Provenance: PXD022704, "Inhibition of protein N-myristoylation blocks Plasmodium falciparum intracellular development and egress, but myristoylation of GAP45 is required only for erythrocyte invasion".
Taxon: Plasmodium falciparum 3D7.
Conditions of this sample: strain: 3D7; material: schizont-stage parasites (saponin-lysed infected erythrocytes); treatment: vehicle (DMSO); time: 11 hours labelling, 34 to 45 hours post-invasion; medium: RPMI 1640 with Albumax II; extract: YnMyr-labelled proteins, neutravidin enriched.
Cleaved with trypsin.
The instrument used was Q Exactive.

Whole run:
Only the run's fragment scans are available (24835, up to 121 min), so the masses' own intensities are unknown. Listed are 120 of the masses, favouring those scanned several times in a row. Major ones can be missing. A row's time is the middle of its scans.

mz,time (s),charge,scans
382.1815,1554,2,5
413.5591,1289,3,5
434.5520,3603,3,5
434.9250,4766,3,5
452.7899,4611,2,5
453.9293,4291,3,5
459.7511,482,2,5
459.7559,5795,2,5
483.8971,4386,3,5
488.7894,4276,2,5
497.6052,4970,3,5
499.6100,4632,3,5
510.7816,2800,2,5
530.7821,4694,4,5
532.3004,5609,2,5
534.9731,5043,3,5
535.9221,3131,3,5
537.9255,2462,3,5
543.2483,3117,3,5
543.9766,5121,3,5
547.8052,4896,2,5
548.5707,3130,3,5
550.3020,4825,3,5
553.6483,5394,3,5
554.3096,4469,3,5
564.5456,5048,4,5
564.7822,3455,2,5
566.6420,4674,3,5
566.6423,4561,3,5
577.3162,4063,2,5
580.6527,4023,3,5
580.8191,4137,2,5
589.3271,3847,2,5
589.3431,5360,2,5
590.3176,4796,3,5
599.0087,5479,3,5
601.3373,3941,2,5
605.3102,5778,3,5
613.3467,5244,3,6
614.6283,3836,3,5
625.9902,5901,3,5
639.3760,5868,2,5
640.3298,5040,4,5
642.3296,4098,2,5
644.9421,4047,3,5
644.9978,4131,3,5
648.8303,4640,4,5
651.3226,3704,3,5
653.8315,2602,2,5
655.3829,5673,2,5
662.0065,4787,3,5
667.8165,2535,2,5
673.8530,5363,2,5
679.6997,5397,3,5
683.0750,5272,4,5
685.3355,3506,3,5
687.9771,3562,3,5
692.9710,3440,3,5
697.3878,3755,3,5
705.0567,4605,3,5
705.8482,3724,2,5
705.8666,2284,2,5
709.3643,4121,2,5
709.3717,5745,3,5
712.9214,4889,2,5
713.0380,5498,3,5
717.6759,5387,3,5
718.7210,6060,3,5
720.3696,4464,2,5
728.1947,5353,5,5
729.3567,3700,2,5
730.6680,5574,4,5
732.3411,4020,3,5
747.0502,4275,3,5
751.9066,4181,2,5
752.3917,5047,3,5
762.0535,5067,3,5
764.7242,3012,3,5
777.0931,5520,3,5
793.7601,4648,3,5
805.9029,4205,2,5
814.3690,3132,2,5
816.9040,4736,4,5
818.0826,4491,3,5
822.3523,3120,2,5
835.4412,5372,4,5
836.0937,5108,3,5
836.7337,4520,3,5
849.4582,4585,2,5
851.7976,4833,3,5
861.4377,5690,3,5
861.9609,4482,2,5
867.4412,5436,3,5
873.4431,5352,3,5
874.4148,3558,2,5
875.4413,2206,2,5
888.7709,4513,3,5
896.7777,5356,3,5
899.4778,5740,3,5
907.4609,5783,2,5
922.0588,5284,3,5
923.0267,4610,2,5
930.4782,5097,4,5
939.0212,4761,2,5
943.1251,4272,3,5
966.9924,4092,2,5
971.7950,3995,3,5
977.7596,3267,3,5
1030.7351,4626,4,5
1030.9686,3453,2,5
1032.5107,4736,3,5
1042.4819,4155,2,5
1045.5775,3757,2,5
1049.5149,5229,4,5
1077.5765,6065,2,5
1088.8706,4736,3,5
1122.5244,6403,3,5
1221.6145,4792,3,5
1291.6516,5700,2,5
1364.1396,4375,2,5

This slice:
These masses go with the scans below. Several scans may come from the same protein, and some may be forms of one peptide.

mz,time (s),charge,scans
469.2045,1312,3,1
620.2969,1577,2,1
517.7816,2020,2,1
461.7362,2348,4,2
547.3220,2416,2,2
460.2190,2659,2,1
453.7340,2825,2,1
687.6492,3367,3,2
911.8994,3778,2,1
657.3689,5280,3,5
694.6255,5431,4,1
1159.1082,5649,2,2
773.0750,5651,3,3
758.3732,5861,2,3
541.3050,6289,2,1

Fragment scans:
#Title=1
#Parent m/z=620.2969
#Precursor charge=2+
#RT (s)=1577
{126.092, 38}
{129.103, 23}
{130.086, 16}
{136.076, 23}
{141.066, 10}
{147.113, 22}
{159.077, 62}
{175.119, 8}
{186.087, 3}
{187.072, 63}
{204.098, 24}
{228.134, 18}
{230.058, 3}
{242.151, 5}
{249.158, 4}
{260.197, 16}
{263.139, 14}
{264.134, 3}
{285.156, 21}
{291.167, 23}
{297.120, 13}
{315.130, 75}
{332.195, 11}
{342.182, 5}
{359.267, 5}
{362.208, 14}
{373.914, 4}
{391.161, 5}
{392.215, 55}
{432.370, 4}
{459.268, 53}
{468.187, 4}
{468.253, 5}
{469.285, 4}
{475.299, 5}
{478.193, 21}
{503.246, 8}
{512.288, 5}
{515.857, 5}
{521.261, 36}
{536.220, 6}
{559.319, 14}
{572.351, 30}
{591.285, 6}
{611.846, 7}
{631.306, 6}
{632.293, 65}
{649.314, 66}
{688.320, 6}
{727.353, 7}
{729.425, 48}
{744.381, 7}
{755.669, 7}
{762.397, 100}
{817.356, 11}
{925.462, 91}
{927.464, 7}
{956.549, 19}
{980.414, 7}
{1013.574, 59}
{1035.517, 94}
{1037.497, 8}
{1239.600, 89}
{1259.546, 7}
Peak annotations: 129.103 [y1-H2O], 130.086 [y1-NH3], 136.076 [Y immonium], 147.113 [y1], 159.077 [a2], 187.072 [b2], 242.151 [internal-IQ], 291.167 [y3], 297.120 [b3-H2O], 315.130 [b3], 392.215 [y4], 478.193 [b4], 503.246 [y5-H2O], 521.261 [y5], 631.306 [y6-H2O], 632.293 [y6-NH3], 649.314 [y6], 762.397 [y7], 925.462 [y8], 1035.517 [y9-H2O]
Proposed peptides:
1. DAQYIQETGSK (almost certain)
From: Protein SEY1 homolog (SEY1, Q8ILT5)

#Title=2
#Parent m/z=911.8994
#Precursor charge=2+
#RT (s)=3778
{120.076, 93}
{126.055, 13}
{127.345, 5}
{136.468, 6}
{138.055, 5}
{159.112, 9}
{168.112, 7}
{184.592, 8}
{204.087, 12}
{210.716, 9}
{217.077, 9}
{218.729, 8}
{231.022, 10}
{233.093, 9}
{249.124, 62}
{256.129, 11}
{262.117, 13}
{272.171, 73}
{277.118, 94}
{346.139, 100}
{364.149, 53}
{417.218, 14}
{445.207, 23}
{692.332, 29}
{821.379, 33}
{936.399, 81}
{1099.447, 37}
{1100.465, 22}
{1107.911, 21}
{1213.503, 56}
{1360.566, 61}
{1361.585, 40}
Peak annotations: 249.124 [a2], 262.117 [internal-FN], 272.171 [y2], 277.118 [b2], 346.139 [b3-H2O], 364.149 [b3], 445.207 [b4-H2O], 692.332 [y5], 821.379 [y6], 936.399 [y7], 1213.503 [y9], 1360.566 [y10]
Proposed peptides:
1. FESVFNYDEYEQPR (almost certain)
From: Protein SEY1 homolog (SEY1, Q8ILT5)

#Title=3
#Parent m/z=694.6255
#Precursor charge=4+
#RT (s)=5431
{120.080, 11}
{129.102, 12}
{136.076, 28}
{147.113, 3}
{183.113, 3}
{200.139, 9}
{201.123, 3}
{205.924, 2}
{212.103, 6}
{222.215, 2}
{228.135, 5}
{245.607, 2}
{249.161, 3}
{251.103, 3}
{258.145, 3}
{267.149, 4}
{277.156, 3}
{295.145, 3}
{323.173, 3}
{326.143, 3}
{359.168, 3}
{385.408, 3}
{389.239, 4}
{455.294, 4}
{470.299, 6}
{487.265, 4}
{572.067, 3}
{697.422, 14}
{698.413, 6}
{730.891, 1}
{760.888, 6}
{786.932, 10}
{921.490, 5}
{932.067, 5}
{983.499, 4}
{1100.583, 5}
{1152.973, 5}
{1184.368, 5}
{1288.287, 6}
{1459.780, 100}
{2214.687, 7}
Peak annotations: 120.080 [F immonium], 129.102 [y1-H2O], 136.076 [Y immonium], 147.113 [y1], 200.139 [a2], 212.103 [internal-PN], 228.135 [b2], 249.161 [internal-YL-CO], 258.145 [y2-H2O], 277.156 [internal-YL], 326.143 [internal-PNN], 389.239 [y3], 455.294 [b4], 470.299 [internal-IKVE], 487.265 [y12 3+], 697.422 [b6], 786.932 [y13 2+], 983.499 [y16 2+], 1459.780 [y12]
Proposed peptides:
1. NIKVELIDDYLPNNFIKDEIIEK (highly likely)
From: Protein SEY1 homolog (SEY1, Q8ILT5)

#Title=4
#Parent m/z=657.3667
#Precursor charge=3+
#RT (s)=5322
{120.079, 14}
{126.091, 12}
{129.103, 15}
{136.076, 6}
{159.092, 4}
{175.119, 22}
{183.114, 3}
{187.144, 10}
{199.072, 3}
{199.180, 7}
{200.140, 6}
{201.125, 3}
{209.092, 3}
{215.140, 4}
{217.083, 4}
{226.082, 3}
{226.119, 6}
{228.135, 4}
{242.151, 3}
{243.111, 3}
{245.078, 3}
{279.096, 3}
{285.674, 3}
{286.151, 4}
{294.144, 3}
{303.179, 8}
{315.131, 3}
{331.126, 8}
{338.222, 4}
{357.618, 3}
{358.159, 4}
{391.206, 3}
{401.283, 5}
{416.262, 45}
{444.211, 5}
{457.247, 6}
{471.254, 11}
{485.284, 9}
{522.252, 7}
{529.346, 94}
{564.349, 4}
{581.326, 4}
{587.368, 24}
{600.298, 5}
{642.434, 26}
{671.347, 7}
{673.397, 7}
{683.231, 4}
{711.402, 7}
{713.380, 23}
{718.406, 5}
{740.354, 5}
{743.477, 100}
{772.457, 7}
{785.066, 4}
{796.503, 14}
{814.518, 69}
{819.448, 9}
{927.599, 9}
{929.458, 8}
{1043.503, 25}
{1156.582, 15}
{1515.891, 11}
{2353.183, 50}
Peak annotations: 175.119 [y1], 183.114 [internal-IS-H2O], 187.144 [internal-TI-CO], 199.072 [internal-SE-H2O], 200.140 [internal-NL-CO], 201.125 [internal-IS], 215.140 [internal-TI], 217.083 [internal-SE], 226.119 [b2-NH3], 228.135 [internal-NL], 242.151 [internal-IQ], 245.078 [internal-DE], 286.151 [y2-NH3], 303.179 [y2], 331.126 [internal-SEN], 338.222 [b3-H2O], 358.159 [internal-LDE], 416.262 [y3], 444.211 [internal-ISEN], 471.254 [b4], 522.252 [b9 2+], 529.346 [y4], 600.298 [b5], 642.434 [y5], 713.380 [b6], 743.477 [y6], 796.503 [y7-H2O], 814.518 [y7], 927.599 [y8], 929.458 [b8], 1043.503 [b9], 1156.582 [b10]
Proposed peptides:
1. NKLDEISENLATIIIQR (almost certain)
From: Protein SEY1 homolog (SEY1, Q8ILT5)

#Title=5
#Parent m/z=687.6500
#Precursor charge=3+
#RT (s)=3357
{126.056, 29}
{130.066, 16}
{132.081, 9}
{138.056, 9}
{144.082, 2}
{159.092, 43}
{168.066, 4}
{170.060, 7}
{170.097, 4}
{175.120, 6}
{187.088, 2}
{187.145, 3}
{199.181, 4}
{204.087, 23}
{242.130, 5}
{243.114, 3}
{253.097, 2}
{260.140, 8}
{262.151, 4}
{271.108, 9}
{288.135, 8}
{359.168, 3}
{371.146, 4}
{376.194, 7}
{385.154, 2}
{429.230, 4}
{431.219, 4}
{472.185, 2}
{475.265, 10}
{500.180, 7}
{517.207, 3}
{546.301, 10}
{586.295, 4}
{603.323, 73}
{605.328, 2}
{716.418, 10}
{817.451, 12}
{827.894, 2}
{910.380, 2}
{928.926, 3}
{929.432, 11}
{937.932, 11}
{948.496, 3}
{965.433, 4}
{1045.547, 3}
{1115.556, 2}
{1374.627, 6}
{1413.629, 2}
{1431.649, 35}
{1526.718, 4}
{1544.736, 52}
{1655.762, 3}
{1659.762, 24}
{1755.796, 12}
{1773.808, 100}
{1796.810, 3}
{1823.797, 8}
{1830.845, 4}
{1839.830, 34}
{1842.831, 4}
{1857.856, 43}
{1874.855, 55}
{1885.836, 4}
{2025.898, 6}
Peak annotations: none made
Proposed peptides: no reliable match

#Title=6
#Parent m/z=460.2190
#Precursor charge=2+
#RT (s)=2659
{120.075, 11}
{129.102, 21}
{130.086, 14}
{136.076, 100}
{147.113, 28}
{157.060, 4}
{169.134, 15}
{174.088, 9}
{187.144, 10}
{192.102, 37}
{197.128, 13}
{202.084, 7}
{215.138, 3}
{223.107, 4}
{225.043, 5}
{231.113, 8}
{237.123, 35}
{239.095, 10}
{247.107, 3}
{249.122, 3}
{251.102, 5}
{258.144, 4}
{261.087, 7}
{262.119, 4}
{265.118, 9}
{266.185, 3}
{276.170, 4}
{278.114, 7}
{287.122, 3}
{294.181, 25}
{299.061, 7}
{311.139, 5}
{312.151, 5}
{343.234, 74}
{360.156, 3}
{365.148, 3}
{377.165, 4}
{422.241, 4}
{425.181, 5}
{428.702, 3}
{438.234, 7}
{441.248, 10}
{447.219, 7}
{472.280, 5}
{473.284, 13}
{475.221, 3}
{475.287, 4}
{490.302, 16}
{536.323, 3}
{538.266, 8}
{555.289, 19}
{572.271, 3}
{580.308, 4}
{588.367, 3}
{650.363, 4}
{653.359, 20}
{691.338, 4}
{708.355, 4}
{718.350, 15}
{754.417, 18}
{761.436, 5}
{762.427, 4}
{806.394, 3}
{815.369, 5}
Peak annotations: 129.102 [y1-H2O], 130.086 [y1-NH3], 136.076 [Y immonium], 147.113 [y1], 174.088 [a2], 202.084 [b2], 276.170 [y2-H2O], 294.181 [y2], 365.148 [b3], 425.181 [internal-YNF], 441.248 [y3], 538.266 [y4-NH3], 555.289 [y4], 718.350 [y5]
Proposed peptides:
1. NSYNFFK (almost certain)
From: Protein SEY1 homolog (SEY1, Q8ILT5)

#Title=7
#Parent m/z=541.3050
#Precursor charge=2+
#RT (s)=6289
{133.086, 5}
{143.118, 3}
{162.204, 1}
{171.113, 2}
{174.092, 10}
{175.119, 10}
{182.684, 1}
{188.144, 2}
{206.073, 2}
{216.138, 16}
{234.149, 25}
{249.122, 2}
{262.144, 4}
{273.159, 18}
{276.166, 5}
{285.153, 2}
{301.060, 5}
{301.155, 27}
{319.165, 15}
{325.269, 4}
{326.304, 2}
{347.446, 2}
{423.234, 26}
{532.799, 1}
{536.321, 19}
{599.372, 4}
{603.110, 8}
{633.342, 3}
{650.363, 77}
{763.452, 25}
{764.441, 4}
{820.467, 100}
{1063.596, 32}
Peak annotations: none made
Proposed peptides: no confident match

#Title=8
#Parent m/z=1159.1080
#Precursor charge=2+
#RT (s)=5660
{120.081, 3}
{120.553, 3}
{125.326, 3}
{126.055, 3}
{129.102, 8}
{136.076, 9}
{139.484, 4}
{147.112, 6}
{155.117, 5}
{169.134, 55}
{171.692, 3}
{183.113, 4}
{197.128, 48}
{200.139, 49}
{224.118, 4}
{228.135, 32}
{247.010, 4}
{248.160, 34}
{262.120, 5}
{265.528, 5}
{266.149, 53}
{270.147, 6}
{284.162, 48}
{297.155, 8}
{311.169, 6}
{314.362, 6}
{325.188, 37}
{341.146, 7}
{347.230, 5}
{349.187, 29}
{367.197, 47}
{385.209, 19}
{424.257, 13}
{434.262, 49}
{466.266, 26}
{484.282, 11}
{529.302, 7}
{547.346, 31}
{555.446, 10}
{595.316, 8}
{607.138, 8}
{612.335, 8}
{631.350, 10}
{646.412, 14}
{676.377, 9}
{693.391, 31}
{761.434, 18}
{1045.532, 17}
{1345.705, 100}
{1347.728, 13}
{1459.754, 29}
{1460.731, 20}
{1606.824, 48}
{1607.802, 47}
Peak annotations: 120.081 [F immonium], 129.102 [y1-H2O], 147.112 [y1], 169.134 [internal-PV-CO], 197.128 [internal-PV], 200.139 [a2], 228.135 [b2], 248.160 [y2], 262.120 [internal-FN], 266.149 [internal-PVS-H2O], 284.162 [internal-PVS], 325.188 [b3], 341.146 [internal-PNE], 347.230 [y3], 385.209 [internal-PVST], 424.257 [b4], 434.262 [y4], 547.346 [y5], 595.316 [b6-NH3], 612.335 [b6], 631.350 [internal-PVSTVF], 646.412 [y6], 693.391 [b7-H2O], 761.434 [y7], 1045.532 [y19 2+], 1345.705 [y12], 1459.754 [y13], 1606.824 [y14]
Proposed peptides:
1. NLPVSTVFNPNEMIDVISVTK (almost certain)
From: 60S ribosomal protein L3 (PF3D7_1027800, Q8IJC6)

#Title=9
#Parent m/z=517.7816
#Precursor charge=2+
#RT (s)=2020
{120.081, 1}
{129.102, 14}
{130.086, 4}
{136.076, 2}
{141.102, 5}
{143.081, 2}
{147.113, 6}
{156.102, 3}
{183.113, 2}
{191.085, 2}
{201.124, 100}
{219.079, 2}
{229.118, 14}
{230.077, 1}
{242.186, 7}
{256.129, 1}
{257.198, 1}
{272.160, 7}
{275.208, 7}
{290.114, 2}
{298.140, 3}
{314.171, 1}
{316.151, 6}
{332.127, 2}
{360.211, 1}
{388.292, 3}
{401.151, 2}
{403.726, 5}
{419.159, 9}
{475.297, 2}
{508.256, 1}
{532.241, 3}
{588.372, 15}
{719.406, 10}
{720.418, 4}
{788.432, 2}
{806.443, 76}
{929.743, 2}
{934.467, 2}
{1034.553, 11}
Peak annotations: 129.102 [y1-H2O], 130.086 [y1-NH3], 147.113 [y1], 191.085 [internal-SM-CO], 201.124 [a2], 219.079 [internal-SM], 229.118 [b2], 242.186 [internal-LK], 257.198 [y2-H2O], 275.208 [y2], 298.140 [b3-H2O], 314.171 [internal-AEL], 316.151 [b3], 332.127 [internal-MAE], 360.211 [y6 2+], 388.292 [y3], 403.726 [y7 2+], 419.159 [internal-SMAE], 588.372 [y5], 719.406 [y6], 788.432 [y7-H2O], 806.443 [y7], 1034.553 [p]
Proposed peptides:
1. DISMAELKK (almost certain)
From: Protein SEY1 homolog (SEY1, Q8ILT5)

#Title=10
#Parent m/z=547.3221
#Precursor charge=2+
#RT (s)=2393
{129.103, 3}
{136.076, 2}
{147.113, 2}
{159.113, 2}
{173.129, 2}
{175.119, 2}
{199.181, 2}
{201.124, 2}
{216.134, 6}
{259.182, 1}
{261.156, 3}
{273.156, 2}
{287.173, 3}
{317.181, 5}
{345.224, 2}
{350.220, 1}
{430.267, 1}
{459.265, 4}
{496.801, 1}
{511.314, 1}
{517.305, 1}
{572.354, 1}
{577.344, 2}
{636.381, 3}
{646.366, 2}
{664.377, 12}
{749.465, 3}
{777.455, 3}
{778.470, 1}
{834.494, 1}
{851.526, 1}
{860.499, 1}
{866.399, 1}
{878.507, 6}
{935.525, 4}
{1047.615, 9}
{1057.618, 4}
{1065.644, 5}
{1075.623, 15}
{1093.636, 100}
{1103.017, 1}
Peak annotations: none made
Proposed peptides: none found

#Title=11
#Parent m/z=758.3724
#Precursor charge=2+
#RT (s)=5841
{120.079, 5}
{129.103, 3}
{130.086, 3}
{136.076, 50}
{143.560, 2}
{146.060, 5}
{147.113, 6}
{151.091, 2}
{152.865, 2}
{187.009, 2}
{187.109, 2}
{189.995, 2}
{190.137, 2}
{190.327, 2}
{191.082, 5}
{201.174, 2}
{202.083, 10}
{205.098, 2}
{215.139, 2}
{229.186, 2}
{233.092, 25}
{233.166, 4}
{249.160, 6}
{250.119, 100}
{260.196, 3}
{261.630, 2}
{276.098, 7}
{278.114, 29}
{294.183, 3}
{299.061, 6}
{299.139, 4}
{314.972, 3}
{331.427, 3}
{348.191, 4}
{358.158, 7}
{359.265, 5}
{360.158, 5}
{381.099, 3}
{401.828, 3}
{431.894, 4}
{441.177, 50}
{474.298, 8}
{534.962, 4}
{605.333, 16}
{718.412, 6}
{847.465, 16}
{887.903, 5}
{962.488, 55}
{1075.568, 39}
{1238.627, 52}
Peak annotations: 129.103 [y1-H2O], 130.086 [y1-NH3], 136.076 [Y immonium], 147.113 [y1], 250.119 [a2], 260.196 [y2], 278.114 [b2], 358.158 [internal-LDE], 359.265 [y3], 360.158 [internal-IMD], 441.177 [b3], 474.298 [y4], 605.333 [y5], 718.412 [y6], 847.465 [y7], 962.488 [y8], 1075.568 [y9], 1238.627 [y10]
Proposed peptides:
1. NYYLDEIMDVLK (almost certain)
From: Protein SEY1 homolog (SEY1, Q8ILT5)

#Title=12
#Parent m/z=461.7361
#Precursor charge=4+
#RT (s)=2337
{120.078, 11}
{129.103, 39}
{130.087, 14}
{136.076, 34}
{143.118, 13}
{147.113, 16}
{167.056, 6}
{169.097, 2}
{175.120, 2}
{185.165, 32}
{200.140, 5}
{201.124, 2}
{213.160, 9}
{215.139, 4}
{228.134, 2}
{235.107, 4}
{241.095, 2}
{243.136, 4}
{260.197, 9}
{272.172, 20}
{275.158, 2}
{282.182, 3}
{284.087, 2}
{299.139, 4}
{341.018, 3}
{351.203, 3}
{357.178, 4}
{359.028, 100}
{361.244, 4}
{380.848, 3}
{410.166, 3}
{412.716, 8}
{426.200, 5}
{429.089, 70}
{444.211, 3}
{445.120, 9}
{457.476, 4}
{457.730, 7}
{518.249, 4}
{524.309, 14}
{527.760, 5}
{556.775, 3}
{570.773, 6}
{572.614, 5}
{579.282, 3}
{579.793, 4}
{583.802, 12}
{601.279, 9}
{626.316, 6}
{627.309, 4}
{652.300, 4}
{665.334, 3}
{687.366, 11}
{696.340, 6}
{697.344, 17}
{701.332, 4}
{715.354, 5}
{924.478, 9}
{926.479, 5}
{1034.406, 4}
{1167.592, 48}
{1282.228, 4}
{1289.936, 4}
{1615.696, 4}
Peak annotations: none made
Proposed peptides: no reliable match

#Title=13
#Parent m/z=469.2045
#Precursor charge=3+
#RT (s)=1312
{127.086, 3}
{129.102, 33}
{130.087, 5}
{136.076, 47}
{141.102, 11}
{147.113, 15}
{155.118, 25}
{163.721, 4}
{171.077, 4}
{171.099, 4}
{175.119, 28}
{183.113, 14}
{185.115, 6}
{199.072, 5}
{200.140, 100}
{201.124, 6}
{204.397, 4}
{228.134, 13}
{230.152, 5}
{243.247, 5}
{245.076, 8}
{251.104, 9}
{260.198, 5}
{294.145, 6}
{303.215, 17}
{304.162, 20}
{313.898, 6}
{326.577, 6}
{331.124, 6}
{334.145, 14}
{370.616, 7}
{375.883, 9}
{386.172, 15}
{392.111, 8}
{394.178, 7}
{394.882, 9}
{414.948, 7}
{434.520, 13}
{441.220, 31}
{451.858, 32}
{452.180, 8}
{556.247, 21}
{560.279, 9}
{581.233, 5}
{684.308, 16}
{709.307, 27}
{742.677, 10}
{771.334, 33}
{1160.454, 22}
Peak annotations: 136.076 [Y immonium], 175.119 [y1], 200.140 [a2], 228.134 [b2], 245.076 [internal-ED], 251.104 [internal-YS], 304.162 [y2], 331.124 [internal-SQD], 334.145 [y5-NH3 2+], 386.172 [y6 2+], 441.220 [y3], 556.247 [y4], 684.308 [y5], 771.334 [y6], 1160.454 [y9-H2O]
Proposed peptides:
1. NIEDYSQDHER (almost certain)
From: ATP synthase-associated protein, putative (PF3D7_0611300, C6KSV8)

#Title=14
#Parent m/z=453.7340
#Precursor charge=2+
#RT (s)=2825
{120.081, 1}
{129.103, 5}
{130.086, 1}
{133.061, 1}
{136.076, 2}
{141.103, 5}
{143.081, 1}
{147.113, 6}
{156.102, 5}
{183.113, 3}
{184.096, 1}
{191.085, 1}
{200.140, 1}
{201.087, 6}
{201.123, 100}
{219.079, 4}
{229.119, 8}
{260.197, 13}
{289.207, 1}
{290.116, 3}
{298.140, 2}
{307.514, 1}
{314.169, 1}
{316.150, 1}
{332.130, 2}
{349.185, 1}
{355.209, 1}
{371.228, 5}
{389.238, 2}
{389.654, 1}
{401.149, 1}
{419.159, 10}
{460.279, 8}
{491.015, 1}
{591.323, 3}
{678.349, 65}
Against scan 9, this peptide measures about 128.10 Da lighter. The peaks in common include that scan's b2, b3 and y1. Shifted by that mass: scan 9's y3 to 260.197 (y2 here), y5 to 460.279 (y4 here), y6 to 591.323 (y5 here), y7 to 678.349 (y6 here).
Peak annotations: 129.103 [y1-H2O], 130.086 [y1-NH3], 147.113 [y1], 191.085 [internal-SM-CO], 201.087 [internal-AE], 201.123 [a2], 219.079 [internal-SM], 229.119 [b2], 260.197 [y2], 290.116 [internal-SMA], 298.140 [b3-H2O], 314.169 [internal-AEL], 316.150 [b3], 332.130 [internal-MAE], 371.228 [y3-H2O], 389.238 [y3], 419.159 [internal-SMAE], 460.279 [y4], 591.323 [y5], 678.349 [y6]
Proposed peptides:
1. DISMAELK (almost certain)
From: Protein SEY1 homolog (SEY1, Q8ILT5)

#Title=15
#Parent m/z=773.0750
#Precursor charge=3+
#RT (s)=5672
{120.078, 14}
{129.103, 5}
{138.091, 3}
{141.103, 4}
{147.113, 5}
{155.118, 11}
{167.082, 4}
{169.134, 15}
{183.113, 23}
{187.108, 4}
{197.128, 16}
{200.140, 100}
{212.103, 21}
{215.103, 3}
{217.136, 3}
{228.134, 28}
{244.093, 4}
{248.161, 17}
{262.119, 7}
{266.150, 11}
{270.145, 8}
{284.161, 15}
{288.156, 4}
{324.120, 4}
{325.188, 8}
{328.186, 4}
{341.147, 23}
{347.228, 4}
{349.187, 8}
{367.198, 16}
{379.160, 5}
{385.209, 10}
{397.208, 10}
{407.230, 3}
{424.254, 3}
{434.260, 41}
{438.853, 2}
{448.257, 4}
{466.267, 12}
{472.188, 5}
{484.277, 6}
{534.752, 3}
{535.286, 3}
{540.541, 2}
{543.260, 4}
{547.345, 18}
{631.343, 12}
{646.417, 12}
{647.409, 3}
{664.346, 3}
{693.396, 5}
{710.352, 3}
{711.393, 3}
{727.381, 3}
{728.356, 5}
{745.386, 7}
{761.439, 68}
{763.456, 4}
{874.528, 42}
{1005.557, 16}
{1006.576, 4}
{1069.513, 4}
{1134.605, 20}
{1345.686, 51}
Same neutral mass as scan 8, in a different charge state and at about the same time. Shared peaks include scan 8's y1, y2, y3, y4, y5, y6, y7 and y12.
Peak annotations: 120.078 [F immonium], 129.103 [y1-H2O], 147.113 [y1], 169.134 [internal-PV-CO], 187.108 [internal-VS], 197.128 [internal-PV], 200.140 [a2], 212.103 [internal-NP], 215.103 [internal-DV], 228.134 [b2], 244.093 [internal-NE], 248.161 [y2], 262.119 [internal-FN], 266.150 [internal-PVS-H2O], 270.145 [internal-VST-H2O], 284.161 [internal-PVS], 288.156 [internal-VST], 325.188 [b3], 328.186 [internal-IDV], 341.147 [internal-PNE], 347.228 [y3], 385.209 [internal-PVST], 407.230 [b4-NH3], 424.254 [b4], 434.260 [y4], 472.188 [internal-PNEM], 484.277 [internal-PVSTV], 547.345 [y5], 631.343 [internal-PVSTVF], 646.417 [y6], 664.346 [y12-H2O 2+], 693.396 [b7-H2O], 711.393 [b7], 761.439 [y7], 874.528 [y8], 1005.557 [y9], 1134.605 [y10], 1345.686 [y12]
Proposed peptides:
1. NLPVSTVFNPNEMIDVISVTK (almost certain)
From: 60S ribosomal protein L3 (PF3D7_1027800, Q8IJC6)

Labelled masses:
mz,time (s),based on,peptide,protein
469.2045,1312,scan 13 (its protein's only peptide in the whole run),NIEDYSQDHER,"ATP synthase-associated protein, putative (C6KSV8) (rests on one peptide)"
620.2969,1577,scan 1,DAQYIQETGSK,SEY1
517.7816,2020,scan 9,DISMAELKK,SEY1
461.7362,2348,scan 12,unknown,-
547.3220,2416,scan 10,unknown,-
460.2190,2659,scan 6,NSYNFFK,SEY1
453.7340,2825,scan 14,DISMAELK,SEY1
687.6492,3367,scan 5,unknown,-
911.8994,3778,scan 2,FESVFNYDEYEQPR,SEY1
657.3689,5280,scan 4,NKLDEISENLATIIIQR,SEY1
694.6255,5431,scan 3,NIKVELIDDYLPNNFIKDEIIEK,SEY1
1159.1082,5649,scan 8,NLPVSTVFNPNEMIDVISVTK,60S ribosomal protein L3 (Q8IJC6)
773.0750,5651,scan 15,NLPVSTVFNPNEMIDVISVTK,60S ribosomal protein L3 (Q8IJC6)
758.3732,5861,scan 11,NYYLDEIMDVLK,SEY1
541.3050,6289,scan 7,unknown,-

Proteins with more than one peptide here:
- Scans 1, 2, 3, 4, 6, 9, 11 and 14: 8 peptides of Protein SEY1 homolog (SEY1, Q8ILT5). These scans cover residues 723-765, 769-777, 796-818, 833-843 and 914-920 of its 937 residues.